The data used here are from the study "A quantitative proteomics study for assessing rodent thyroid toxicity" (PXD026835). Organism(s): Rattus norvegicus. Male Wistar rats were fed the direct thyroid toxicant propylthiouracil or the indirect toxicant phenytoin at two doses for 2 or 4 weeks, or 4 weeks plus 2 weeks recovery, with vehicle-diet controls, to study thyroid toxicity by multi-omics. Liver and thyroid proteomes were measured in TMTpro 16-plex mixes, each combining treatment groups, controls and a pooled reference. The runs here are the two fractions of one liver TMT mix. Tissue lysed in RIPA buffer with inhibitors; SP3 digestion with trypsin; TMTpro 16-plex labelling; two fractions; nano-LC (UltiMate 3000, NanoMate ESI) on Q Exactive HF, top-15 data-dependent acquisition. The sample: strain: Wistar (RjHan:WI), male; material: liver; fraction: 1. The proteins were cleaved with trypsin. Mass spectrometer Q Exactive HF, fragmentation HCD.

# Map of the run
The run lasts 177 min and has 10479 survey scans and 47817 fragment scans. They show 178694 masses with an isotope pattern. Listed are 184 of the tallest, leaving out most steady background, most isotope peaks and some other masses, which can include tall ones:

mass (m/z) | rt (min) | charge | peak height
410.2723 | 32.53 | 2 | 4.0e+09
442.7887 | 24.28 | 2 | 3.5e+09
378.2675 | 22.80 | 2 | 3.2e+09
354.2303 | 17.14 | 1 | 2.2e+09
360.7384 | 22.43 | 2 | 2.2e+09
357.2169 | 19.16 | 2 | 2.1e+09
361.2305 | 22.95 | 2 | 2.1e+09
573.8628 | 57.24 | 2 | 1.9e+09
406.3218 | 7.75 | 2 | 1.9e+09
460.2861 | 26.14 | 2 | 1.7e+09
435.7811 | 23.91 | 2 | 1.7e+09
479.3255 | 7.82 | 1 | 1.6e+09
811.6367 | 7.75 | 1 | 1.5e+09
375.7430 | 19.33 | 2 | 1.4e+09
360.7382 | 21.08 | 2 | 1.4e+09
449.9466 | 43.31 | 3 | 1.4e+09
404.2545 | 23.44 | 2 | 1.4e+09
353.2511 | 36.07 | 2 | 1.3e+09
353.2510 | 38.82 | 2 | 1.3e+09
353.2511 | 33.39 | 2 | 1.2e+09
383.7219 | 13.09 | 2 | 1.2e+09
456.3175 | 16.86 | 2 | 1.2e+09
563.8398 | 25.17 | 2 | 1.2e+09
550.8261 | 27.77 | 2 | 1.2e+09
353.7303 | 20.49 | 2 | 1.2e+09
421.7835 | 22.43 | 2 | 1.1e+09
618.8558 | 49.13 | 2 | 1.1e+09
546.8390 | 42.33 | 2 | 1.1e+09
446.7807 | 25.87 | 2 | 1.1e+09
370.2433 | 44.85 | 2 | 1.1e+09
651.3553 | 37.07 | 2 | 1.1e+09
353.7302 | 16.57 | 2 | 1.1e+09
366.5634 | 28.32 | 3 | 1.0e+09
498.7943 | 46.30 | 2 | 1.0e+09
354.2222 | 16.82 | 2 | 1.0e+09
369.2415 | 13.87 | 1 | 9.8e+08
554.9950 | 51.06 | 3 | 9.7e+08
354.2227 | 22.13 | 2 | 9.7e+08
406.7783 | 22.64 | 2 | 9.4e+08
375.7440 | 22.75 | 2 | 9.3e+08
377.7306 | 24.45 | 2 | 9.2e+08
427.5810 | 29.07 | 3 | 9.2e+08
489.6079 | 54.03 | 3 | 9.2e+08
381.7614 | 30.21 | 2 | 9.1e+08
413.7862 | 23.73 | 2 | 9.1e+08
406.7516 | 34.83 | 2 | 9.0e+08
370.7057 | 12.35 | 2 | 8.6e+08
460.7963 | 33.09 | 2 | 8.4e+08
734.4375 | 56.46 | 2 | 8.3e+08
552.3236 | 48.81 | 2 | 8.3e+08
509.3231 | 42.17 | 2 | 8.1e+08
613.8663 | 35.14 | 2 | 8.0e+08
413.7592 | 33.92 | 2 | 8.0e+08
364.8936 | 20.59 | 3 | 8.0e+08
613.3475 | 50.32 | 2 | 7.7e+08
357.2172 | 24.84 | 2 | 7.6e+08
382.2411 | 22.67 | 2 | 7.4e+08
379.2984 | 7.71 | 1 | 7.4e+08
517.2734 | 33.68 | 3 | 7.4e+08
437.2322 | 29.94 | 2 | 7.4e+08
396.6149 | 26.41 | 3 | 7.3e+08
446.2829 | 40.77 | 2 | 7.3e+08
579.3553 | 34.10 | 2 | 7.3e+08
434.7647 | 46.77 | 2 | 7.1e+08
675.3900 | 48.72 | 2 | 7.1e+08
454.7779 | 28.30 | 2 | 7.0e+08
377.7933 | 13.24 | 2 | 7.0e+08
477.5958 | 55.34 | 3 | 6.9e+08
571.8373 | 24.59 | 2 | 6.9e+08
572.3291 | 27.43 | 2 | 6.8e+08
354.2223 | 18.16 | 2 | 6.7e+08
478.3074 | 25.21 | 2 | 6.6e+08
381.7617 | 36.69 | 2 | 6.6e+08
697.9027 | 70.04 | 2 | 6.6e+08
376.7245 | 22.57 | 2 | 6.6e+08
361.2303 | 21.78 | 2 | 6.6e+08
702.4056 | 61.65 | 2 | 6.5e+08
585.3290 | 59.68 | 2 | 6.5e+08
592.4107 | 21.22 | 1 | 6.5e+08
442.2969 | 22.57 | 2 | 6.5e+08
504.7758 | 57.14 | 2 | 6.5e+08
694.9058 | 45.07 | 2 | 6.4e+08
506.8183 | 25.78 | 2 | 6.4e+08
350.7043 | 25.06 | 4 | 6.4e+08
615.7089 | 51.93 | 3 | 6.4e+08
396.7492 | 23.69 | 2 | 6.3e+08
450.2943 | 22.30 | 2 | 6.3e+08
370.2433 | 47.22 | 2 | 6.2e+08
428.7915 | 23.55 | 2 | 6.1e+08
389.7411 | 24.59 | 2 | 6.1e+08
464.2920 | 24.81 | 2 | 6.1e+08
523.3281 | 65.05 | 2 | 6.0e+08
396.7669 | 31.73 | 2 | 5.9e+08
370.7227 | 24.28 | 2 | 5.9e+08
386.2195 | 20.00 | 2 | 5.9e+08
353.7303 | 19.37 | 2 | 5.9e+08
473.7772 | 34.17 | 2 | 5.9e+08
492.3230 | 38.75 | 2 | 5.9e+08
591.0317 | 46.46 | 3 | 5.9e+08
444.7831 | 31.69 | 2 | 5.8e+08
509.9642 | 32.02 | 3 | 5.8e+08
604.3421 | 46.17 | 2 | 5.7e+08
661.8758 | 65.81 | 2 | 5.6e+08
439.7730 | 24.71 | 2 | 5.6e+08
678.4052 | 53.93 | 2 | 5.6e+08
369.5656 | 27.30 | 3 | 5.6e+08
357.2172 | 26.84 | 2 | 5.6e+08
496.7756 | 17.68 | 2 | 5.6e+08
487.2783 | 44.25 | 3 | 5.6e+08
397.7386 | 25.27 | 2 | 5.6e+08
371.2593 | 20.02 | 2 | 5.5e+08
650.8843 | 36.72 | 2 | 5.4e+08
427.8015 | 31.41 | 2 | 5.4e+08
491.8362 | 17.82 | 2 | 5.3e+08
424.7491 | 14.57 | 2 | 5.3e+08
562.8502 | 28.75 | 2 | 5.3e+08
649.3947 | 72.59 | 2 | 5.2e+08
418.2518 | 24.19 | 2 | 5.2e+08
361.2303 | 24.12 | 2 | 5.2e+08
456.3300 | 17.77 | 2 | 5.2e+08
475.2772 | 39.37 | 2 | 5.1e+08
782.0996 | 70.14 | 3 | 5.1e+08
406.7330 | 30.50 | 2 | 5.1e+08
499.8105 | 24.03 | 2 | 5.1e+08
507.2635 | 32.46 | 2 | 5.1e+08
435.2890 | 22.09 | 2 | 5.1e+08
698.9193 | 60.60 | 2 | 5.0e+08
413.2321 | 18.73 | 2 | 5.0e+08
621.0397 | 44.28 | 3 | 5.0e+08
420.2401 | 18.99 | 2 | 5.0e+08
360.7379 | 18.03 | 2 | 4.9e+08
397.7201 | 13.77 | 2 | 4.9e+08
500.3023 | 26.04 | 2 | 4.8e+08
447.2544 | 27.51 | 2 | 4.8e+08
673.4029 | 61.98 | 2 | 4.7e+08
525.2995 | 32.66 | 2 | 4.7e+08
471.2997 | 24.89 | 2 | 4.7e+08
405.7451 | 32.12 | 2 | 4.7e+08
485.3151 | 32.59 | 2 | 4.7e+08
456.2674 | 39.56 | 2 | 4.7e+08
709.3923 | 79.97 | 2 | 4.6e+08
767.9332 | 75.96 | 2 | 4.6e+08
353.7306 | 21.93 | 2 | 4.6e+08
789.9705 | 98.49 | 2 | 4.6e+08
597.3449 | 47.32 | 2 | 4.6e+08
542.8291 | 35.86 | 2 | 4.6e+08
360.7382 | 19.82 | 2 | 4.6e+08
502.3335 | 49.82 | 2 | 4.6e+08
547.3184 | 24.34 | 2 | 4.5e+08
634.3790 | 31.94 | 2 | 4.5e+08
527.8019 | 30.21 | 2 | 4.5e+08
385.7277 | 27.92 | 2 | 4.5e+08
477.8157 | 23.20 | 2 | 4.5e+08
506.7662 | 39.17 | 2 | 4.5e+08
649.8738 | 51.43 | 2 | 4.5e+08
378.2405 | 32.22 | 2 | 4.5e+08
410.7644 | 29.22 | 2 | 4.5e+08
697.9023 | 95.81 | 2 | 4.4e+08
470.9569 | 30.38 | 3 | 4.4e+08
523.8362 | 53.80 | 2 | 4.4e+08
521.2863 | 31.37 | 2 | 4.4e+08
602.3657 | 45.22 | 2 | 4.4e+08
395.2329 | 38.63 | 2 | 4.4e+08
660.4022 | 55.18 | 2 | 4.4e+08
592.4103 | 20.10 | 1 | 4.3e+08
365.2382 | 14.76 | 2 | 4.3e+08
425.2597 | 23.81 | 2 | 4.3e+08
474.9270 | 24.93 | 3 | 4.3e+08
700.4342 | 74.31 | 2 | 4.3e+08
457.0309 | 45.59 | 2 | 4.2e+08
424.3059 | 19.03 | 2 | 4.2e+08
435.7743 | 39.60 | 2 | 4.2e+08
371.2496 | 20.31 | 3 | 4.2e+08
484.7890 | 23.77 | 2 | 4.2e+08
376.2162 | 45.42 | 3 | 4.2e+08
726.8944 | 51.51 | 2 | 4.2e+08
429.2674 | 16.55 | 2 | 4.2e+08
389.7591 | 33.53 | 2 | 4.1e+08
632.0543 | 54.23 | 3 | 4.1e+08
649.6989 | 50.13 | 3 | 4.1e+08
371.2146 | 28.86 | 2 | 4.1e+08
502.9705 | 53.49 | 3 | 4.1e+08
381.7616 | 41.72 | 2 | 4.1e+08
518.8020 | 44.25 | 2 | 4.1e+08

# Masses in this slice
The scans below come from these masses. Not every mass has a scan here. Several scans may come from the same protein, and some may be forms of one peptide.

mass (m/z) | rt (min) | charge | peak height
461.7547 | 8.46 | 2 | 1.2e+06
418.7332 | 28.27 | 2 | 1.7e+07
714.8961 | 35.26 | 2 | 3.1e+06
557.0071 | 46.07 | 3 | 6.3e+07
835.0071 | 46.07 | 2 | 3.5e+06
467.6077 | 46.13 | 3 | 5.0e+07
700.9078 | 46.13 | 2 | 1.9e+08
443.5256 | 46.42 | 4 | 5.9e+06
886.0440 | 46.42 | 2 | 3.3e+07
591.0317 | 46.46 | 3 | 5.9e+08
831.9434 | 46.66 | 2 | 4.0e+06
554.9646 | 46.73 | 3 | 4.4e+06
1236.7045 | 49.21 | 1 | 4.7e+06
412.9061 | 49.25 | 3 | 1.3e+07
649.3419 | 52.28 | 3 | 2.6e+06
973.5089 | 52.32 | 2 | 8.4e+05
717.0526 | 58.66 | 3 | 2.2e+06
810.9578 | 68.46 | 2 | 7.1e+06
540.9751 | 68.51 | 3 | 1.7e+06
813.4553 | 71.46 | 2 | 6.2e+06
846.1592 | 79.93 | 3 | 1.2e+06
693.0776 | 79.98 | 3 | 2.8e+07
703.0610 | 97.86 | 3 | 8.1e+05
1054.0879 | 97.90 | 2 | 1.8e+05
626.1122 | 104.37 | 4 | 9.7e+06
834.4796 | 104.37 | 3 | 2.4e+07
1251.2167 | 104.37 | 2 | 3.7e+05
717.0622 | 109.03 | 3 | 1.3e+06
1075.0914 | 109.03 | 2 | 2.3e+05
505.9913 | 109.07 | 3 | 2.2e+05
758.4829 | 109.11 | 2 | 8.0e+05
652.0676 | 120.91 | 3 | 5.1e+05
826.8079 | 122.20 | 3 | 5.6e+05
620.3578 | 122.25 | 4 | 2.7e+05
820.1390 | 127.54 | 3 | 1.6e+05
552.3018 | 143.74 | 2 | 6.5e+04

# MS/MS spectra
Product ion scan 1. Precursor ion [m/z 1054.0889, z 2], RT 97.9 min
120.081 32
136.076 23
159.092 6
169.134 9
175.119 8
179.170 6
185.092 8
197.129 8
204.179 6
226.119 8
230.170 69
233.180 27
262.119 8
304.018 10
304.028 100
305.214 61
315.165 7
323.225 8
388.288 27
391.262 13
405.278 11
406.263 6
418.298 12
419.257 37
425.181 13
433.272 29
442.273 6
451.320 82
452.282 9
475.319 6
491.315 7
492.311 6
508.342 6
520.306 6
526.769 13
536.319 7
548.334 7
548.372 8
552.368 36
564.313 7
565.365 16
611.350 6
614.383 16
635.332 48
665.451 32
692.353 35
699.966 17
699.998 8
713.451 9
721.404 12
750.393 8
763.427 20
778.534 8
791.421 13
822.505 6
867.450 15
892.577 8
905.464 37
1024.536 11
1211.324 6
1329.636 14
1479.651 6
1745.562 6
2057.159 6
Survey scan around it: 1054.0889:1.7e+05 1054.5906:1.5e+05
What each peak is:
  451.320 y1
  305.214 whole tag
  635.332 b3
  419.257 b1
  905.464 b6
  552.368 y2
  692.353 b4
  120.081 Imm-F
  665.451 y3
  136.076 Imm-Y
  763.427 a5
  1329.636 b9
  425.181 internal NFY
  391.262 a1
  791.421 b5
  778.534 y4
  892.577 y5
  520.306 b2
  492.311 a2
Sequence: [TMTpro]-NTDGVNFYNILTK[TMTpro]
Confidence: 99%
Alternatives: none
Protein: Retinoid-inducible serine carboxypeptidase (Scpep1, Q920A6)

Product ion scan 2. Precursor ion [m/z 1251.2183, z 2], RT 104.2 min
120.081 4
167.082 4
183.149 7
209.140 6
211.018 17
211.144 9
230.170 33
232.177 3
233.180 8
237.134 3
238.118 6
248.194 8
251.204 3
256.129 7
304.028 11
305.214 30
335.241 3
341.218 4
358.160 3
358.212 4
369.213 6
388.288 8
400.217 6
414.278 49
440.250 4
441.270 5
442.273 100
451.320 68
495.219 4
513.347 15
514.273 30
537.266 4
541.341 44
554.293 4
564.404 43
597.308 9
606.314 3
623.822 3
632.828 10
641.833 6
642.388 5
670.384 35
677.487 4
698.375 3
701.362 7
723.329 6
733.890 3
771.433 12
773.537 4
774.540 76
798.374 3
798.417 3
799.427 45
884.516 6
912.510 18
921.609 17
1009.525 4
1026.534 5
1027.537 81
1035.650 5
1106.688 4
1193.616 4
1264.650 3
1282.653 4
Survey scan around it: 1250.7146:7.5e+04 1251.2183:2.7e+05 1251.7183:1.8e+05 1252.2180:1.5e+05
What each peak is:
  442.273 b1
  1027.537 b6
  774.540 y4
  451.320 y1
  414.278 a1
  799.427 b4
  541.341 b2
  564.404 y2
  670.384 b3
  305.214 whole tag
  912.510 b5
  921.609 y5
  513.347 a2
  771.433 a4
  632.828 b9-H2O++
  211.144 internal PL
  597.308 b8-H2O++
  256.129 internal PSA
  183.149 internal PL-CO
  238.118 internal PSA-H2O
  369.213 internal PSAL
  641.833 b9++
  884.516 a5
  1035.650 y6
  642.388 a3
  1282.653 b9
  1009.525 b6-H2O
  120.081 Imm-F
  440.250 internal PSALA
  1106.688 y7
  554.293 internal PSALAN
  677.487 y3
  358.212 internal FPL
  1193.616 b8-H2O
  698.375 b10++
  358.160 internal VEE
  1264.650 b9-H2O
  733.890 b11++
  606.314 b8++
Sequence: [TMTpro]-HVEELDPSALANFPLLK[TMTpro]
Confidence: 99%
Alternatives: none
Protein: Glutathione S-transferase alpha-3 (Gsta3, P04904)

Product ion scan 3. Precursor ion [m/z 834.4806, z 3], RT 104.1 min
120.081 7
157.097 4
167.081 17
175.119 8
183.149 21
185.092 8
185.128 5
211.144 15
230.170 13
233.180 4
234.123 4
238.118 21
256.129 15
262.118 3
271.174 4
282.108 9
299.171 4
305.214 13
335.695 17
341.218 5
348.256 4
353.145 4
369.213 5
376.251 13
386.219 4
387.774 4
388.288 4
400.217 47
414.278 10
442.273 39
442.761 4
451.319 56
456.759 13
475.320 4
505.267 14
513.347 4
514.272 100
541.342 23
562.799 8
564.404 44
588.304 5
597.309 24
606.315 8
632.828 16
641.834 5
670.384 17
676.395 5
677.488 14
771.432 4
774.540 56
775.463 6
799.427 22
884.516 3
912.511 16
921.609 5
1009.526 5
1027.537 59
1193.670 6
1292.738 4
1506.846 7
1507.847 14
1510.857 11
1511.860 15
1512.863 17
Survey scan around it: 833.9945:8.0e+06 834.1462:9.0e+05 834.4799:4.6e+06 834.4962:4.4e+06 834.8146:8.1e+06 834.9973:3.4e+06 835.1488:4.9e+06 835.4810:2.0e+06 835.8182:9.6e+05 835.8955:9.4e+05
Same neutral mass as scan 2, in a different charge state and at about the same time. Recurring here: that scan's b6, b8++, b9++, y1, y2, y3, y4 and y5.
What each peak is:
  514.272 b6++
  1027.537 b6
  451.319 y1
  774.540 y4
  400.217 b4++
  564.404 y2
  442.273 b1
  597.309 b8-H2O++
  541.342 b2
  799.427 b4
  238.118 internal PSA-H2O
  183.149 internal PL-CO
  167.081 internal PS-H2O
  670.384 b3
  335.695 b3++
  912.511 b5
  632.828 b9-H2O++
  256.129 internal PSA
  211.144 internal PL
  677.488 y3
  505.267 b6-H2O++
  305.214 whole tag
  456.759 b5++
  414.278 a1
  606.315 b8++
  185.092 internal PS
  562.799 b7++
  120.081 Imm-F
  1009.526 b6-H2O
  369.213 internal PSAL
  185.128 internal AL
  921.609 y5
  641.834 b9++
  513.347 a2
  387.774 y4++
  771.432 a4
  157.097 internal PS-CO
  234.123 internal NF-CO
  299.171 internal LAN
  271.174 b2++
  262.118 internal NF
  884.516 a5
Sequence: [TMTpro]-HVEELDPSALANFPLLK[TMTpro]
Confidence: 99%
Alternatives: none
Protein: Glutathione S-transferase alpha-3 (Gsta3, P04904)

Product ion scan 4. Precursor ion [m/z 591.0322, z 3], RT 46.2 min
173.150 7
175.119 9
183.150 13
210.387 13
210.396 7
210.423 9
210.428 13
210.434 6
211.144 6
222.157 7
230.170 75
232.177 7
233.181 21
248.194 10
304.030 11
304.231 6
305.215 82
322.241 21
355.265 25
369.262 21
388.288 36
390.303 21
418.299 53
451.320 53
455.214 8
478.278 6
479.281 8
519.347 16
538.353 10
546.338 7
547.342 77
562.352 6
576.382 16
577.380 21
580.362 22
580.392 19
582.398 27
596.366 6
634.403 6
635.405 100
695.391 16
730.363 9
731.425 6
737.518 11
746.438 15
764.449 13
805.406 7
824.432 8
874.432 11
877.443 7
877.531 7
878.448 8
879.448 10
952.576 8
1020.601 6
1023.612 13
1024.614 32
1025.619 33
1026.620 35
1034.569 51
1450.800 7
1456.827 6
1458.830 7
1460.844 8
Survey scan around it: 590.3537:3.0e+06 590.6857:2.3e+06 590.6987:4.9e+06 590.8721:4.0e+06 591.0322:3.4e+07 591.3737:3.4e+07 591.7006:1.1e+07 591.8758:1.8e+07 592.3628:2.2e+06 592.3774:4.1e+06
What each peak is:
  305.215 whole tag
  451.320 y1
  1034.569 y6
  580.362 y2
  369.262 b1++
  695.391 y3
  737.518 b1
  824.432 y4
  562.352 y2-H2O
  596.366 b5++
Sequence: [TMTpro]-K[TMTpro]PLEDEK[TMTpro]
Confidence: 98%
Alternatives: none
Protein: Glutathione S-transferase alpha-3 (Gsta3, P04904)

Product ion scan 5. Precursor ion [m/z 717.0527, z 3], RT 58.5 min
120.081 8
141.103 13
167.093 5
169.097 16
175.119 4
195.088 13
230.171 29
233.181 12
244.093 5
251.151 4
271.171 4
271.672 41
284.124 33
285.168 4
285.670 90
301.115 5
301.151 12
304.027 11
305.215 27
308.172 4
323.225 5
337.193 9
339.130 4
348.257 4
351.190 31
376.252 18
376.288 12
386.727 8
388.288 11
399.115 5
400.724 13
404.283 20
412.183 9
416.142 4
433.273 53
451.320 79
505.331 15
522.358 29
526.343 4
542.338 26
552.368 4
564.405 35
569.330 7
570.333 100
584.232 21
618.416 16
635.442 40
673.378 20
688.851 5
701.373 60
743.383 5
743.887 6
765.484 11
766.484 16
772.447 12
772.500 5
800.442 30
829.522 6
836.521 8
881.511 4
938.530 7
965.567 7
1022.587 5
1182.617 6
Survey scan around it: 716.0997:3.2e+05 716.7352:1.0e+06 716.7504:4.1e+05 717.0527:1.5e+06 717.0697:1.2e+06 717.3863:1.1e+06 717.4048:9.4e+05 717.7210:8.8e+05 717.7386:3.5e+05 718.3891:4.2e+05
What each peak is:
  570.333 b3
  285.670 b3++
  451.320 y1
  701.373 b4
  433.273 b2
  635.442 y3
  564.405 y2
  284.124 internal PAD
  351.190 b4++
  800.442 b5
  305.215 whole tag
  542.338 a3
  584.232 internal PADQGD
  673.378 a4
  376.252 b1
  618.416 y3-NH3
  169.097 internal PA
  766.484 y4
  195.088 internal GH
  141.103 internal PA-CO
  400.724 b5++
  772.447 a5
  412.183 internal PADQ
  938.530 y6
  301.115 internal DQG
  167.093 internal GH-CO
  244.093 internal DQ
  348.257 a1
  416.142 internal DQGD
  881.511 y5
Sequence: [TMTpro]-AGHMVPADQGDMALK[TMTpro]
Confidence: 99%
Alternatives: none
Protein: Retinoid-inducible serine carboxypeptidase (Scpep1, Q920A6)

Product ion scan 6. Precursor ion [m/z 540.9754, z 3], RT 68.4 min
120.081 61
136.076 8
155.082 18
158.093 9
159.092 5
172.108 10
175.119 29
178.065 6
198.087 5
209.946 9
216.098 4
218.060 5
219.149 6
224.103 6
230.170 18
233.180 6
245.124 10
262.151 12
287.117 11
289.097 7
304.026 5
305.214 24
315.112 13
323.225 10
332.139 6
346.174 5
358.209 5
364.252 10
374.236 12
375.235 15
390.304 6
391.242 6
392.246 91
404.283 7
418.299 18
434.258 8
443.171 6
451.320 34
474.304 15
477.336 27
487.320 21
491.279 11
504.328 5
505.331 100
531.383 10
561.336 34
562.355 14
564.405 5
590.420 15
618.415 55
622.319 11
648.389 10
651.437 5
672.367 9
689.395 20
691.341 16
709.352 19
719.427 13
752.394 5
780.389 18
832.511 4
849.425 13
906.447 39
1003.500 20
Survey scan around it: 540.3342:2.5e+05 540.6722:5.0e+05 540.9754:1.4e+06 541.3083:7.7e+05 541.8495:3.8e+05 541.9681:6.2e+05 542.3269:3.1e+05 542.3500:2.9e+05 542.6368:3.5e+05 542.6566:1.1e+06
What each peak is:
  505.331 b2
  392.246 b1
  618.415 b3
  906.447 y8
  561.336 y5
  175.119 y1
  477.336 a2
  305.214 whole tag
  487.320 b2-H2O
  689.395 y6
  1003.500 y9
  155.082 internal PG
  590.420 a3
  375.235 y3
  474.304 y4
  849.425 y7
  315.112 internal PGC[Carbamidomethyl]
  262.151 y2
  245.124 y2-NH3
  364.252 a1
  672.367 y6-NH3
  158.093 y1-NH3
  289.097 internal C[Carbamidomethyl]Q
  443.171 internal PGC[Carbamidomethyl]Q
  218.060 internal GC[Carbamidomethyl]
  358.209 y3-NH3
  198.087 internal QS-H2O
  216.098 internal QS
Sequence: [TMTpro]-SLLPGC[Carbamidomethyl]QSVISR
Confidence: 99%
Alternatives: none
Protein: Persulfide dioxygenase ETHE1, mitochondrial (Ethe1, A6J903)
Probable co-eluting peptide: [TMTpro]-ITEALHSIK[TMTpro] (3+), giving y1 451.320, y2 564.405, b3 648.389, y3 651.437, b4 719.427, b5 832.511

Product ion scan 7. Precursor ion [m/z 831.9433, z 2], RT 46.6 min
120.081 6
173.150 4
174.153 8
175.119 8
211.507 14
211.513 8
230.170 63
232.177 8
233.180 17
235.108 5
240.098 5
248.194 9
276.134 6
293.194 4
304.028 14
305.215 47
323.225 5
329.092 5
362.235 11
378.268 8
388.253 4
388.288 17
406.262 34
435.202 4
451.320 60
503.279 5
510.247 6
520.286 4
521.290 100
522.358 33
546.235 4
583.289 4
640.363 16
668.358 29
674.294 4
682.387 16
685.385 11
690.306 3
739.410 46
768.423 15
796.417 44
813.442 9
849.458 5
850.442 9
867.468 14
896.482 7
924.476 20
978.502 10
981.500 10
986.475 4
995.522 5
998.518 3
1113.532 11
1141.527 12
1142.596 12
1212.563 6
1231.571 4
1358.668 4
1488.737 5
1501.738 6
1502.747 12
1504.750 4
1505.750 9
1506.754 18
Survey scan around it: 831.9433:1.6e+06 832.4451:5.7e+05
What each peak is:
  521.290 b2
  451.320 y1
  305.215 whole tag
  739.410 y4
  796.417 b4
  406.262 b1
  522.358 y2
  668.358 b3
  924.476 b5
  640.363 a3
  682.387 y3
  768.423 a4
  867.468 y5
  1141.527 b7
  1142.596 y7
  1113.532 a7
  978.502 y6-NH3
  981.500 b6
  850.442 y5-NH3
  378.268 a1
  896.482 a5
  276.134 internal FQ
  1212.563 b8
  120.081 Imm-F
  503.279 b2-H2O
  995.522 y6
Sequence: [TMTpro]-TDFQQGC[Carbamidomethyl]AK[TMTpro]
Confidence: 99%
Alternatives: none
Protein: Persulfide dioxygenase ETHE1, mitochondrial (Ethe1, A6J903)

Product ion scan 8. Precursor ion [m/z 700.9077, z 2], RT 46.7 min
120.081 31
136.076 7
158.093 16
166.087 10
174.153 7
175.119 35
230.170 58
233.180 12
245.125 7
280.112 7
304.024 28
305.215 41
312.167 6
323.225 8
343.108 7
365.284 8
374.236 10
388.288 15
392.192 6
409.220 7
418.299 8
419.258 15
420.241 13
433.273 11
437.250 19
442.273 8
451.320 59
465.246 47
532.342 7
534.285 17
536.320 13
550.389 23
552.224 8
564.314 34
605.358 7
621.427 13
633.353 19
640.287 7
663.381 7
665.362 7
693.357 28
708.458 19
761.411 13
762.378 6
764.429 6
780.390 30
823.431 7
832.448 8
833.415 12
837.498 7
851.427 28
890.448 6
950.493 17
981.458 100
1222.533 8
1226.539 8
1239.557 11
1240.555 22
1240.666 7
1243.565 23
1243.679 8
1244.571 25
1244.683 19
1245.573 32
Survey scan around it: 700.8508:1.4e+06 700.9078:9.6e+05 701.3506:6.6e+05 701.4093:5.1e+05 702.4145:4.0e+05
What each peak is:
  451.320 y1
  465.246 b1
  305.215 whole tag
  564.314 b2
  780.390 b4
  851.427 b5
  693.357 b3
  550.389 y2
  437.250 a1
  708.458 y4
  950.493 b6
  419.258 y5++
  621.427 y3
  536.320 a2
  833.415 b5-H2O
  823.431 a5
  837.498 y5
  665.362 a3
  762.378 b4-H2O
Sequence: [TMTpro]-C[Carbamidomethyl]VESAVK[TMTpro]
Confidence: 99%
Alternatives: none
Protein: Glutathione S-transferase alpha-3 (Gsta3, P04904)
Probable co-eluting peptide: [TMTpro]-DGGVQAC[Carbamidomethyl]FSR (2+), giving y1 175.119, y3 409.220, b3 534.285, b4 633.353, y5 640.287, b5 761.411, b6 832.448, y9 981.458

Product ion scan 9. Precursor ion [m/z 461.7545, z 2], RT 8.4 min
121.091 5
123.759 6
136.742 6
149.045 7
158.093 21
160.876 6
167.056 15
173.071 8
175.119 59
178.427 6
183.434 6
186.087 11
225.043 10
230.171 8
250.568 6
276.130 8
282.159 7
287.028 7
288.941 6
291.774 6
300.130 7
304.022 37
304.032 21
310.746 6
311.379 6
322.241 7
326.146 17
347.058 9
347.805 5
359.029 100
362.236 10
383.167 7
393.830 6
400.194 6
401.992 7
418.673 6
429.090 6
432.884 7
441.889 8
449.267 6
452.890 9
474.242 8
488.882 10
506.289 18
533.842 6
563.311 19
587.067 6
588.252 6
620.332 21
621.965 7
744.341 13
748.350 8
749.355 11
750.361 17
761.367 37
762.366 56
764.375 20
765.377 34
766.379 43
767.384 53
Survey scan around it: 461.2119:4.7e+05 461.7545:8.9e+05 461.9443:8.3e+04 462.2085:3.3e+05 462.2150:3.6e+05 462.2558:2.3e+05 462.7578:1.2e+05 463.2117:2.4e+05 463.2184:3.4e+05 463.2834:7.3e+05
What each peak is:
  175.119 y1
  158.093 y1-NH3
  620.332 b5
  563.311 b4
  506.289 b3
  362.236 b1
  474.242 y5
  449.267 b2
  400.194 y4-NH3
Sequence: [TMTpro]-GSGGGQR
Confidence: 99%
Alternatives: none
Protein: DnaJ homolog subfamily A member 2 (Dnaja2, O35824)

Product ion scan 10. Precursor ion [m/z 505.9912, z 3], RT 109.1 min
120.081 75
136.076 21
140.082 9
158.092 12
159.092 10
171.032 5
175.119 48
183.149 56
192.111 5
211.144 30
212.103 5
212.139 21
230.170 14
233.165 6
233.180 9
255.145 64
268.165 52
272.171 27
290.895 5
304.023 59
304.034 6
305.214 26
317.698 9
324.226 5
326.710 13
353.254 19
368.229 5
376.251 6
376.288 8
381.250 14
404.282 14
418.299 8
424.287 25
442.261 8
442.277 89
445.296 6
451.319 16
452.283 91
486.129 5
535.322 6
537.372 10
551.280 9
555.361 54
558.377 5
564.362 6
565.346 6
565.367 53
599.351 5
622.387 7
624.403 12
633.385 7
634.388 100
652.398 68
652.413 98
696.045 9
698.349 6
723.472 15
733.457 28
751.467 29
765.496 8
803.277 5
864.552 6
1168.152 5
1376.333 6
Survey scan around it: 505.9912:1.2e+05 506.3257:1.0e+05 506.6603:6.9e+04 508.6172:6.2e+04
What each peak is:
  634.388 b3-H2O
  652.413 y6
  452.283 b1
  442.277 y4
  120.081 Imm-F
  652.398 b3
  255.145 y2-NH3
  183.149 internal LP-CO
  555.361 y5
  565.367 b2
  268.165 internal PLG
  175.119 y1
  211.144 internal LP
  751.467 b4
  733.457 b4-H2O
  272.171 y2
  305.214 whole tag
  424.287 a1
  723.472 a4
  381.250 internal LPLG
  326.710 y6++
  624.403 a3
  158.092 y1-NH3
  537.372 a2
  765.496 y7
  864.552 b5
  368.229 y3-NH3
  324.226 internal LPL
Sequence: [TMTpro]-FISVLPLGLPR
Confidence: 99%
Alternatives: none
Protein: unspecific monooxygenase (Cyp2t1, E9PSZ7)

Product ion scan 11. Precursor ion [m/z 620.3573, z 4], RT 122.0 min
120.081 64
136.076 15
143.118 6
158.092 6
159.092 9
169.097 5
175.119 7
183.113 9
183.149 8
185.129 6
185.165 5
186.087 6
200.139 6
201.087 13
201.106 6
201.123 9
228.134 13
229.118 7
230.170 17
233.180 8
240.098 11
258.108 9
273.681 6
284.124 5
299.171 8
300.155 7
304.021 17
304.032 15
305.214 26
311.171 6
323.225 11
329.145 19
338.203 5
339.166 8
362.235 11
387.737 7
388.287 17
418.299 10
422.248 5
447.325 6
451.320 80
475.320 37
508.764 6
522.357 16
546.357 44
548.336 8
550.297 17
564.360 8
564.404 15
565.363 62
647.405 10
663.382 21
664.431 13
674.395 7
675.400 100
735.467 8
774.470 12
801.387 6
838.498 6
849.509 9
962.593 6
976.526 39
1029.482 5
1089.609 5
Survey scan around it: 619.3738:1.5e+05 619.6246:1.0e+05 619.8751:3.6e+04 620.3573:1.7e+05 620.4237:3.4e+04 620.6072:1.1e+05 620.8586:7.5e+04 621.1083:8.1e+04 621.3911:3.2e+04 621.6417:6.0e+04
What each peak is:
  675.400 b4
  451.320 y1
  565.363 y2
  546.357 b3
  976.526 b7
  475.320 b2
  305.214 whole tag
  329.145 internal AEQ
  201.087 internal AE
  664.431 y3
  228.134 internal QV
  774.470 b5
  362.235 b1
  240.098 internal EQ-H2O
  647.405 y3-NH3
  258.108 internal EQ
  849.509 y5
  201.123 internal EV-CO
  735.467 y4
  548.336 y2-NH3
  299.171 internal LNA
  229.118 internal EV
  300.155 internal AEV
  185.129 internal LA
  186.087 internal NA
  158.092 internal NA-CO
  200.139 internal QV-CO
  962.593 y6
  447.325 a2
  1089.609 b8
Sequence: [TMTpro]-GLAEVSDIAEQVLNAVNK[TMTpro]
Confidence: 99%
Alternatives: none
Protein: Retinoid-inducible serine carboxypeptidase (Scpep1, Q920A6)

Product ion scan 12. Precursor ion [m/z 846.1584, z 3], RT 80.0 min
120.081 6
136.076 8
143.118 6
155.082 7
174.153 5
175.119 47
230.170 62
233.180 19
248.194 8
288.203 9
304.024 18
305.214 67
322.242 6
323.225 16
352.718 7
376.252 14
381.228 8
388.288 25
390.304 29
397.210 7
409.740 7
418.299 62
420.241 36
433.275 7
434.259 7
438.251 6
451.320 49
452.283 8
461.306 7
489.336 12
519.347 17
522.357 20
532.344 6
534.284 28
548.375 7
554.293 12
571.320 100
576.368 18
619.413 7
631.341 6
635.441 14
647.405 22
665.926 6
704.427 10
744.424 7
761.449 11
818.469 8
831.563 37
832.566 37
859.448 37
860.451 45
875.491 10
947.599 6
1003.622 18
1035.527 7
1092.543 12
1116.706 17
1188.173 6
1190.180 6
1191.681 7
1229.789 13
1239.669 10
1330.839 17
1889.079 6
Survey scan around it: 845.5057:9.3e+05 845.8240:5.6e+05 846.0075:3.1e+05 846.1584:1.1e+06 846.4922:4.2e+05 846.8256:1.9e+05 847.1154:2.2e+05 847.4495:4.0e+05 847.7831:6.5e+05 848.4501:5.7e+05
What each peak is:
  571.320 y5
  305.214 whole tag
  418.299 b1
  175.119 y1
  390.304 a1
  647.405 b4
  576.368 b3
  1003.622 y6
  1330.839 y9
  519.347 b2
  1116.706 y7
  1229.789 y8
  1092.543 b10
  554.293 y5-NH3
  761.449 b6
  704.427 b5
  875.491 b8
  818.469 b7
  548.375 a3
  619.413 a4
  1035.527 b9
  397.210 internal PGLE
  665.926 y9++
Sequence: [TMTpro]-LTGAGGGGC[Carbamidomethyl]GITLLK[TMTpro]PGLER as its M+1 isotope
Confidence: 99%
Alternatives: none
Protein: Mevalonate kinase (Mvk, P17256)

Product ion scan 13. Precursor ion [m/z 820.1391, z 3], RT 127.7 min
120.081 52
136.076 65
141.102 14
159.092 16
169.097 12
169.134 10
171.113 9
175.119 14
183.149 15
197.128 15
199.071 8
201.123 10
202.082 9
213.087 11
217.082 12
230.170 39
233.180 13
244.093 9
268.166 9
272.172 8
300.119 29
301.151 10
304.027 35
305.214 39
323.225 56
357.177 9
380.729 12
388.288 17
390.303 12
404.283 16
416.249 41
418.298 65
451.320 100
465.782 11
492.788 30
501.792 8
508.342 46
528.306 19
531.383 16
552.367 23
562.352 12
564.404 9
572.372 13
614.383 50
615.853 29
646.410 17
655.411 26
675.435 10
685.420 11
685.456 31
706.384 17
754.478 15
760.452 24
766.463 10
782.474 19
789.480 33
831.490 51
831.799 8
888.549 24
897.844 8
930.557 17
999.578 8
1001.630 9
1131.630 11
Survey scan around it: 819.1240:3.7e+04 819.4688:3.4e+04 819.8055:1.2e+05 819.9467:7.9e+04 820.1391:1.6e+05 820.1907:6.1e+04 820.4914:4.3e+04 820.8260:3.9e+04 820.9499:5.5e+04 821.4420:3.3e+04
What each peak is:
  451.320 y1
  418.298 b1
  120.081 Imm-F
  831.490 b5
  508.342 y2
  305.214 whole tag
  655.411 y3
  760.452 b4
  930.557 b6
  646.410 b3
  531.383 b2
  754.478 y4
  390.303 a1
  1131.630 b8
  301.151 internal VSN
  999.578 b7-H2O
Sequence: [TMTpro]-LLDNAVSNVIC[Carbamidomethyl]TVVFGK[TMTpro] as its M+1 isotope
Confidence: 99%
Alternatives: none
Protein: unspecific monooxygenase (Cyp2t1, E9PSZ7)

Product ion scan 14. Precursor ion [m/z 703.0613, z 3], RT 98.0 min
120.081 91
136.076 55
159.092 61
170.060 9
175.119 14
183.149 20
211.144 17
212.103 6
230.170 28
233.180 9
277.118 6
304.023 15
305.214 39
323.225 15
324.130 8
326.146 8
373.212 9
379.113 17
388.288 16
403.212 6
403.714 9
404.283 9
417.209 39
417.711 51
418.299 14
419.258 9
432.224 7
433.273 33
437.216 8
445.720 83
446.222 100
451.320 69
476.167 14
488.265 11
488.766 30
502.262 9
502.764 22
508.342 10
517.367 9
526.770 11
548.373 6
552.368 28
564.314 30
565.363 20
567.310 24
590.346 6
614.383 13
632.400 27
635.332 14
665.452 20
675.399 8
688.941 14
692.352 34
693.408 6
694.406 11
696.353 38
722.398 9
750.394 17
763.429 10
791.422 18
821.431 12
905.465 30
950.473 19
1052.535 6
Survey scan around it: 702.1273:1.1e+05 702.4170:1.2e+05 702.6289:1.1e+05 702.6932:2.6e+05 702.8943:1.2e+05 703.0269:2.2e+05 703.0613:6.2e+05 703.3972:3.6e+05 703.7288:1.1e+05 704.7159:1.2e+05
Same neutral mass as scan 1, at another charge and at about the same time. Recurring here: that scan's b1, b3, b4, b5, b6, y1, y2 and y3.
What each peak is:
  120.081 Imm-F
  451.320 y1
  136.076 Imm-Y
  305.214 whole tag
  692.352 b4
  905.465 b6
  552.368 y2
  665.452 y3
  791.422 b5
  635.332 b3
  763.429 a5
  419.258 b1
  1052.535 b7
Sequence: [TMTpro]-NTDGVNFYNILTK[TMTpro]
Confidence: 99%
Alternatives: none
Protein: Retinoid-inducible serine carboxypeptidase (Scpep1, Q920A6)

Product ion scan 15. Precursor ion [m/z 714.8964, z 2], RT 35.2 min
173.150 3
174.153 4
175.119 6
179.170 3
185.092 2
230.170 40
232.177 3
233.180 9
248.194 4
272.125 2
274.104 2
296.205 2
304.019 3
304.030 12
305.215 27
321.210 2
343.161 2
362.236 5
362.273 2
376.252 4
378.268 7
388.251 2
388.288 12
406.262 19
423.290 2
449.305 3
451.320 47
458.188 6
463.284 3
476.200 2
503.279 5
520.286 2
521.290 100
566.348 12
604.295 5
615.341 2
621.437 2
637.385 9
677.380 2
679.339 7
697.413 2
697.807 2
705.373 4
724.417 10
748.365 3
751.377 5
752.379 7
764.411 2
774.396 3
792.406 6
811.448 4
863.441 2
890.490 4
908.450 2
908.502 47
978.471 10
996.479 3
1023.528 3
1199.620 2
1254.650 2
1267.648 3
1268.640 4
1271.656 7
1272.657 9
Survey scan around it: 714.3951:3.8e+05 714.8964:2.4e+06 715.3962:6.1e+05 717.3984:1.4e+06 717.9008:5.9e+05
What each peak is:
  521.290 b2
  908.502 y6
  451.320 y1
  305.215 whole tag
  406.262 b1
  566.348 y2
  978.471 b7
  724.417 y4
  637.385 y3
  378.268 a1
  792.406 b5
  458.188 internal PSSAD
  503.279 b2-H2O
  890.490 y6-H2O
  811.448 y5
  705.373 b4
  1023.528 y7
  774.396 b5-H2O
  863.441 b6
  185.092 internal PS
  272.125 internal PSS
  274.104 internal SAD
  764.411 a5
  343.161 internal PSSA
  677.380 a4
Sequence: [TMTpro]-TDPSSADK[TMTpro]
Confidence: 99%
Alternatives: none
Protein: GrpE protein homolog 1, mitochondrial (Grpel1, P97576)

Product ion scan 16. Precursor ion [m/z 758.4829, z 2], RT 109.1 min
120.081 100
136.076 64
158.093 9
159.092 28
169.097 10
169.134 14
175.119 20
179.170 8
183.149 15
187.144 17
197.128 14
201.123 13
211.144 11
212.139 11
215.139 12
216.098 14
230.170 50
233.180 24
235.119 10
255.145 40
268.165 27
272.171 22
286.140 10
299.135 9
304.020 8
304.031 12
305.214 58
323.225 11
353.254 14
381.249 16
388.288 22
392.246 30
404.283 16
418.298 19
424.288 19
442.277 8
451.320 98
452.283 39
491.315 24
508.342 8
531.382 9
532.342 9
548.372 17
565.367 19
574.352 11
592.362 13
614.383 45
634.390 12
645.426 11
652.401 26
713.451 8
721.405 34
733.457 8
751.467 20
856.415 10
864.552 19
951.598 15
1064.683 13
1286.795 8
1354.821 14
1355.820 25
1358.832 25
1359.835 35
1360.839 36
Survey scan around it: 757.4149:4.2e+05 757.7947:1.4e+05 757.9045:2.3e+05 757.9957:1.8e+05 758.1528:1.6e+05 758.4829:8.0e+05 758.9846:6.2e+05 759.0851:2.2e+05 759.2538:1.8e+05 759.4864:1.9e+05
Same neutral mass as scan 10, at another charge and at about the same time. Recurring here: that scan's b1, b2, b3, b4, b5, y1, y2 and y4.
What each peak is:
  120.081 Imm-F
  305.214 whole tag
  255.145 y2-NH3
  452.283 b1
  268.165 internal PLG
  652.401 b3
  272.171 y2
  751.467 b4
  175.119 y1
  424.288 a1
  864.552 b5
  565.367 b2
  381.249 internal LPLG
  951.598 y9
  1064.683 y10
  634.390 b3-H2O
  158.093 y1-NH3
  733.457 b4-H2O
  442.277 y4
Sequence: [TMTpro]-FISVLPLGLPR
Confidence: 99%
Alternatives: none
Protein: unspecific monooxygenase (Cyp2t1, E9PSZ7)

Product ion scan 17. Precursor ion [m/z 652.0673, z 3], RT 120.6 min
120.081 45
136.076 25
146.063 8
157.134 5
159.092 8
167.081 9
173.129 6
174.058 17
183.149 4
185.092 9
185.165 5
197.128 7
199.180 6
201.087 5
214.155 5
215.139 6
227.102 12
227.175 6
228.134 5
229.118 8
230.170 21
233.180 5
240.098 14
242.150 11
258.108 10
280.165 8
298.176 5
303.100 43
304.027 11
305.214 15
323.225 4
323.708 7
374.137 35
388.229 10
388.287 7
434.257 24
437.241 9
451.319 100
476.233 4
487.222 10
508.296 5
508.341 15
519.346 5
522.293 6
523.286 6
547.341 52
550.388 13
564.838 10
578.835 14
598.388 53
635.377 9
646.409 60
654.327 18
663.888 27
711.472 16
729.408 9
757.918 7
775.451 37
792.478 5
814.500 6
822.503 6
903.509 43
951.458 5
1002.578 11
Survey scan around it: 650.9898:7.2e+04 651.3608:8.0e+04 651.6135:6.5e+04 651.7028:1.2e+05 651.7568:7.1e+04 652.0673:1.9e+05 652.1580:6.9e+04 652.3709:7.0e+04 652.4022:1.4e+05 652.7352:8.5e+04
What each peak is:
  451.319 y1
  646.409 b3
  598.388 y2
  547.341 b2
  120.081 Imm-F
  903.509 b5
  775.451 b4
  434.257 b1
  711.472 y3
  305.214 whole tag
  240.098 internal EQ-H2O
  242.150 internal IQ
  1002.578 b6
  258.108 internal EQ
  229.118 internal VE
  822.503 y4-NH3
  519.346 a2
  228.134 internal QV
  214.155 internal IQ-CO
Sequence: [TMTpro]-EIVEQVIQLFK[TMTpro]
Confidence: 99%
Alternatives: none
Protein: Hydroxylysine kinase (Hykk, A6J4N2)

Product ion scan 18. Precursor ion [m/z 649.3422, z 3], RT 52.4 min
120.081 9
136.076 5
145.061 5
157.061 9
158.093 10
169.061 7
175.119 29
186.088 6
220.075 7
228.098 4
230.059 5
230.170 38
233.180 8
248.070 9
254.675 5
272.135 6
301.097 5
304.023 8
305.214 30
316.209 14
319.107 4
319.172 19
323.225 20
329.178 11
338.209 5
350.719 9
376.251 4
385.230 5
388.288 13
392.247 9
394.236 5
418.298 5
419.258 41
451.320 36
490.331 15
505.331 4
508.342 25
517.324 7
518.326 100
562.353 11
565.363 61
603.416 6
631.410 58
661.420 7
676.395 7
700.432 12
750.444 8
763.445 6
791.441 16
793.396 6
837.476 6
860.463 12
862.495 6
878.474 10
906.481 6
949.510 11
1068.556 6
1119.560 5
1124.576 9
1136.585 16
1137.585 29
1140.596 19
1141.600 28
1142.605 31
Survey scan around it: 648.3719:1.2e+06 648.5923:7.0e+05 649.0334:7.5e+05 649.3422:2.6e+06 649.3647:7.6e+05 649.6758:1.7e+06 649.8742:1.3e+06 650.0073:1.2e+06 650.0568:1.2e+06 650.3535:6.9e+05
What each peak is:
  518.326 b2
  565.363 y3
  631.410 b3
  419.258 b1
  451.320 y1
  305.214 whole tag
  508.342 y2
  791.441 b4
  490.331 a2
  860.463 b5-H2O
  949.510 b6
  878.474 b5
  158.093 internal GQ-CO
  248.070 internal C[Carbamidomethyl]S
  750.444 y5
  220.075 internal C[Carbamidomethyl]S-CO
  676.395 y4-NH3
  837.476 y6
  763.445 a4
  603.416 a3
  186.088 internal GQ
  145.061 internal SG
  230.059 internal C[Carbamidomethyl]S-H2O
  301.097 internal C[Carbamidomethyl]SA-H2O
  254.675 y2++
  319.107 internal C[Carbamidomethyl]SA
Sequence: [TMTpro]-NVLC[Carbamidomethyl]SAC[Carbamidomethyl]SGQGGK[TMTpro]
Confidence: 99%
Alternatives: none
Protein: DnaJ homolog subfamily A member 2 (Dnaja2, O35824)

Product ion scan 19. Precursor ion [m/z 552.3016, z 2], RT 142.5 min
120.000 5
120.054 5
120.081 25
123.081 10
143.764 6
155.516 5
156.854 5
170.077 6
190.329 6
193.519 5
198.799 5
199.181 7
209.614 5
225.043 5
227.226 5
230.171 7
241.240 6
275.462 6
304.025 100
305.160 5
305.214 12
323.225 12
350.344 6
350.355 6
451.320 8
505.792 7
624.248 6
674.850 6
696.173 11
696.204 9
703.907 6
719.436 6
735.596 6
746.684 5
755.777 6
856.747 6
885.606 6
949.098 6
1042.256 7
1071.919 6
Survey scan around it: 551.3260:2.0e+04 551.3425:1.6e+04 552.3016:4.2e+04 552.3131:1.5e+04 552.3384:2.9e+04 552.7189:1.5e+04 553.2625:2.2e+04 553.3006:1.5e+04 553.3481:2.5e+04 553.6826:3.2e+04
What each peak is: no ion series assigned
Sequence: unidentified

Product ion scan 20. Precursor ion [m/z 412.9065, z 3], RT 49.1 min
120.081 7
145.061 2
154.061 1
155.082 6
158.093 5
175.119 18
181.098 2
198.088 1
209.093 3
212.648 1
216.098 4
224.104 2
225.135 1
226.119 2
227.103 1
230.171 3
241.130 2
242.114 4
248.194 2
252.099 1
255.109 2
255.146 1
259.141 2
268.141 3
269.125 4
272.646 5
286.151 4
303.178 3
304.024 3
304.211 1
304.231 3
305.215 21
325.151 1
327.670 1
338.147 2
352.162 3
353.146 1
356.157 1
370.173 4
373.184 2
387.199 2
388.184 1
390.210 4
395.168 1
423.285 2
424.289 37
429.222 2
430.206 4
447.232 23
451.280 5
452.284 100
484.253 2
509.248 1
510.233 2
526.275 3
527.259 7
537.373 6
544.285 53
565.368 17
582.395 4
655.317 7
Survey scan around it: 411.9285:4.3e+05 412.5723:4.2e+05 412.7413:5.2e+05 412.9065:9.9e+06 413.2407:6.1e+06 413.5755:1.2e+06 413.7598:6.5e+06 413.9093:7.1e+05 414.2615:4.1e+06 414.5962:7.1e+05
What each peak is:
  452.284 b1
  544.285 y5
  424.289 a1
  447.232 y4
  305.215 whole tag
  175.119 y1
  565.368 b2
  120.081 Imm-F
  527.259 y5-NH3
  655.317 y6-NH3
  155.082 internal PG
  537.373 a2
  272.646 y5++
  158.093 y1-NH3
  216.098 internal SQ
  242.114 internal PGS
  286.151 y2-NH3
  370.173 internal QPGS
  430.206 y4-NH3
  390.210 y3
  526.275 y5-H2O
  303.178 y2
  226.119 internal QP
  429.222 y4-H2O
  145.061 internal GS
  224.104 internal PGS-H2O
  373.184 y3-NH3
  198.088 internal SQ-H2O
  327.670 y6-H2O++
Sequence: [TMTpro]-FLQPGSQR
Confidence: 99%
Alternatives: none
Protein: Glutathione S-transferase alpha-3 (Gsta3, P04904) (or a close relative)

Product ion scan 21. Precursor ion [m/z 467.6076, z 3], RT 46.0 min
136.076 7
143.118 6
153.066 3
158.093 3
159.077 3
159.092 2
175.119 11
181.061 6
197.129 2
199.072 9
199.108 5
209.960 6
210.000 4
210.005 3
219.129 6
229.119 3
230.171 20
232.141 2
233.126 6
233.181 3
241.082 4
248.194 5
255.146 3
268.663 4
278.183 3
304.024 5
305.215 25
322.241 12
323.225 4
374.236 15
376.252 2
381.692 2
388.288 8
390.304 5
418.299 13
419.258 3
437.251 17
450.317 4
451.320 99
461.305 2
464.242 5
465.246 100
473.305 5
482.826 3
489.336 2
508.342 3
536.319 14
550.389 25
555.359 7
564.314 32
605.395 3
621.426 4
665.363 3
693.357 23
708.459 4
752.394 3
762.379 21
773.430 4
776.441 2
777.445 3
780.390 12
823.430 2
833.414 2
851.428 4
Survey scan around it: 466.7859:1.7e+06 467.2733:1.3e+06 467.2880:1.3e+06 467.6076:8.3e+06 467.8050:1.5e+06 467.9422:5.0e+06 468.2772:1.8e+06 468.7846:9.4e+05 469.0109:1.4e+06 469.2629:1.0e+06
The same neutral mass as scan 8, at another charge. Recurring here: that scan's b3, b4, b5, y1, y2, y3, y4 and y5++.
What each peak is:
  465.246 b1
  451.320 y1
  564.314 b2
  305.215 whole tag
  550.389 y2
  693.357 b3
  762.379 b4-H2O
  437.251 a1
  536.319 a2
  780.390 b4
  708.459 y4
  621.426 y3
  851.428 b5
  665.363 a3
  419.258 y5++
  159.077 internal SA
  752.394 a4
  229.119 internal VE
  833.414 b5-H2O
  823.430 a5
Sequence: [TMTpro]-C[Carbamidomethyl]VESAVK[TMTpro]
Confidence: 99%
Alternatives: none
Protein: Glutathione S-transferase alpha-3 (Gsta3, P04904)

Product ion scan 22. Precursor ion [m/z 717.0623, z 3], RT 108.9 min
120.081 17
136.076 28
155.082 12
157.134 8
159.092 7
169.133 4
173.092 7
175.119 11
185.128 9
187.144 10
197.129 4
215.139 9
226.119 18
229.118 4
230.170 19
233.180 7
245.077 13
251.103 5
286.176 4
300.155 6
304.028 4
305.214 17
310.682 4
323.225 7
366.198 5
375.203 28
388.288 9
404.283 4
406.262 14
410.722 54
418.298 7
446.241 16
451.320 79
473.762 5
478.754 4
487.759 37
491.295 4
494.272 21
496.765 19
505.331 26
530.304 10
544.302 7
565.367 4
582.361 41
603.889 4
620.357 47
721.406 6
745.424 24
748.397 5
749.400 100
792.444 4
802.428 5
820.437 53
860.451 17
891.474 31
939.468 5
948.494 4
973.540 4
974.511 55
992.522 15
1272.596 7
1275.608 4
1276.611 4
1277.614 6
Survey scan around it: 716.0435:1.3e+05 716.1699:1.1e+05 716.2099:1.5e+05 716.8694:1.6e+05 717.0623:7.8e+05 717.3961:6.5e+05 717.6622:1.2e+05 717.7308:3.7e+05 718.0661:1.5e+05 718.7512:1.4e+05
What each peak is:
  749.400 b4
  451.320 y1
  974.511 b7-H2O
  820.437 b5
  620.357 b3
  582.361 y2
  891.474 b6
  136.076 Imm-Y
  505.331 b2
  745.424 y3
  860.451 y4
  305.214 whole tag
  992.522 b7
  406.262 b1
  245.077 internal DE
  155.082 internal AT-H2O
  187.144 internal TL-CO
  215.139 internal TL
  185.128 internal LA
  157.134 internal LA-CO
  173.092 internal AT
  721.406 a4
  300.155 internal ALD
  802.428 b5-H2O
  973.540 y5
  478.754 y5-NH3++
  286.176 internal ATL
  229.118 internal LD
  197.129 internal TL-H2O
  792.444 a5
Sequence: [TMTpro]-TVDEAATLALDYMK[TMTpro]
Confidence: 99%
Alternatives: none
Protein: Isoaspartyl peptidase/L-asparaginase (Asrgl1, Q8VI04)

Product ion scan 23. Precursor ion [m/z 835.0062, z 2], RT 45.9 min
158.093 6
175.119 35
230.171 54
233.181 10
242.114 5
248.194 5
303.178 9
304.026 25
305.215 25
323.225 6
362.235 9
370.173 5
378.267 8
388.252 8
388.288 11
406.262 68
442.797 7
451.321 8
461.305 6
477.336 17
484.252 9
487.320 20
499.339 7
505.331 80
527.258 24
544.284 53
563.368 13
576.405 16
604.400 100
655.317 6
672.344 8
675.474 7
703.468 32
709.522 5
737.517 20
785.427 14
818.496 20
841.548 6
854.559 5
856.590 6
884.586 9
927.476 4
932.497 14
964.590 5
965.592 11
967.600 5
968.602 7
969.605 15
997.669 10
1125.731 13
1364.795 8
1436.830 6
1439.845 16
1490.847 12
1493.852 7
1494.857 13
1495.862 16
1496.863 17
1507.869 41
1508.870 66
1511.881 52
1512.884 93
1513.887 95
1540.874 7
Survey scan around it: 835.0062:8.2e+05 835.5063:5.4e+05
Compared with scan 20, the neutral mass is about 432.30 Da heavier. Shared peaks include that scan's y1, y2 and y5. Moved by the same mass: scan 20's b1 to 884.586 (b2 here), b2 to 997.669 (b3 here).
What each peak is:
  544.284 y5
  175.119 y1
  305.215 whole tag
  527.258 y5-NH3
  737.517 b1
  932.497 y8
  785.427 y7
  1125.731 b4
  563.368 b4++
  997.669 b3
  884.586 b2
  303.178 y2
  672.344 y6
  856.590 a2
  158.093 y1-NH3
  655.317 y6-NH3
  709.522 a1
Sequence: [TMTpro]-K[TMTpro]FLQPGSQR
Confidence: 99%
Alternatives: none
Protein: Glutathione S-transferase alpha-3 (Gsta3, P04904) (or a close relative)

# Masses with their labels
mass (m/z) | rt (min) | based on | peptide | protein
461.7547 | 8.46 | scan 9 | [TMTpro]-GSGGGQR | Dnaja2
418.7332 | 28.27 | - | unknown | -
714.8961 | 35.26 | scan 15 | [TMTpro]-TDPSSADK[TMTpro] | Grpel1
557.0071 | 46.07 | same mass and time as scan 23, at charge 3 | [TMTpro]-K[TMTpro]FLQPGSQR | Gsta3 (or a close relative)
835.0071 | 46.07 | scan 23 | [TMTpro]-K[TMTpro]FLQPGSQR | Gsta3 (or a close relative)
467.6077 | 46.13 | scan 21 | [TMTpro]-C[Carbamidomethyl]VESAVK[TMTpro] | Gsta3
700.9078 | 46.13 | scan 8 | [TMTpro]-C[Carbamidomethyl]VESAVK[TMTpro] | Gsta3
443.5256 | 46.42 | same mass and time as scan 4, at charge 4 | [TMTpro]-K[TMTpro]PLEDEK[TMTpro] | Gsta3
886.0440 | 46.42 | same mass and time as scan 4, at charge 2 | [TMTpro]-K[TMTpro]PLEDEK[TMTpro] | Gsta3
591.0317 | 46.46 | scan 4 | [TMTpro]-K[TMTpro]PLEDEK[TMTpro] | Gsta3
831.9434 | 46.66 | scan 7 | [TMTpro]-TDFQQGC[Carbamidomethyl]AK[TMTpro] | Ethe1
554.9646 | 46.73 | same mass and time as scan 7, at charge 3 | [TMTpro]-TDFQQGC[Carbamidomethyl]AK[TMTpro] | Ethe1
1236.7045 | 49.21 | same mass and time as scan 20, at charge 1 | [TMTpro]-FLQPGSQR | Gsta3 (or a close relative)
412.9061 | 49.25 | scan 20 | [TMTpro]-FLQPGSQR | Gsta3 (or a close relative)
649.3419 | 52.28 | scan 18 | [TMTpro]-NVLC[Carbamidomethyl]SAC[Carbamidomethyl]SGQGGK[TMTpro] | Dnaja2
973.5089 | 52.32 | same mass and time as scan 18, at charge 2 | [TMTpro]-NVLC[Carbamidomethyl]SAC[Carbamidomethyl]SGQGGK[TMTpro] | Dnaja2
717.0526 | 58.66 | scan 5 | [TMTpro]-AGHMVPADQGDMALK[TMTpro] | Scpep1
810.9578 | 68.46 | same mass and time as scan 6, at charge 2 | [TMTpro]-SLLPGC[Carbamidomethyl]QSVISR | Ethe1
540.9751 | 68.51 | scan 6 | [TMTpro]-SLLPGC[Carbamidomethyl]QSVISR | Ethe1
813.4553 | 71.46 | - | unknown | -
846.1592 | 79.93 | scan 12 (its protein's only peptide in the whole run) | [TMTpro]-LTGAGGGGC[Carbamidomethyl]GITLLK[TMTpro]PGLER as its M+1 isotope | Mvk (rests on one peptide)
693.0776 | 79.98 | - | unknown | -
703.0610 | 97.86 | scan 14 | [TMTpro]-NTDGVNFYNILTK[TMTpro] | Scpep1
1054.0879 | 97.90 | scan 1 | [TMTpro]-NTDGVNFYNILTK[TMTpro] | Scpep1
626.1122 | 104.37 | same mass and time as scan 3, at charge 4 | [TMTpro]-HVEELDPSALANFPLLK[TMTpro] | Gsta3
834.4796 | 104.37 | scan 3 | [TMTpro]-HVEELDPSALANFPLLK[TMTpro] | Gsta3
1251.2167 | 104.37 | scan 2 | [TMTpro]-HVEELDPSALANFPLLK[TMTpro] | Gsta3
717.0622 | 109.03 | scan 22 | [TMTpro]-TVDEAATLALDYMK[TMTpro] | Asrgl1
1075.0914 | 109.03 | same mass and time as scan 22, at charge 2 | [TMTpro]-TVDEAATLALDYMK[TMTpro] | Asrgl1
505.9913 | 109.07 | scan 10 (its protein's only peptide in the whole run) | [TMTpro]-FISVLPLGLPR | Cyp2t1 (rests on one peptide)
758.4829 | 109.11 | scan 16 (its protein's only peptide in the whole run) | [TMTpro]-FISVLPLGLPR | Cyp2t1 (rests on one peptide)
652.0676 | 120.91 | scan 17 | [TMTpro]-EIVEQVIQLFK[TMTpro] | Hykk
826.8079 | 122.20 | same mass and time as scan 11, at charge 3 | [TMTpro]-GLAEVSDIAEQVLNAVNK[TMTpro] | Scpep1
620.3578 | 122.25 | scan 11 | [TMTpro]-GLAEVSDIAEQVLNAVNK[TMTpro] | Scpep1
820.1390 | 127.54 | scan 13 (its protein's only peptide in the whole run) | [TMTpro]-LLDNAVSNVIC[Carbamidomethyl]TVVFGK[TMTpro] as its M+1 isotope | Cyp2t1 (rests on one peptide)
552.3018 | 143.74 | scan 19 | unknown | -

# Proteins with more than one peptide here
- Scans 1, 5, 11 and 14: 3 peptides of Retinoid-inducible serine carboxypeptidase (Scpep1, Q920A6). These scans cover residues 226-243, 263-275 and 429-443 of its 452 residues.
- Scans 2, 3, 4, 8, 20, 21 and 23: 5 peptides of Glutathione S-transferase alpha-3 (Gsta3, P04904). These scans cover residues 166-182 and 196-218 of its 221 residues. 2 of the peptides could also come from a close relative.
- Scans 6 and 7: 2 peptides of Persulfide dioxygenase ETHE1, mitochondrial (Ethe1, A6J903). These scans cover residues 93-104 and 164-172 of its 254 residues.
- Scans 9 and 18: 2 peptides of DnaJ homolog subfamily A member 2 (Dnaja2, O35824). These scans cover residues 140-152 and 381-387 of its 412 residues.
- Scans 10, 13 and 16: 2 peptides of unspecific monooxygenase (Cyp2t1, E9PSZ7). These scans cover residues 184-200 and 373-383 of its 505 residues.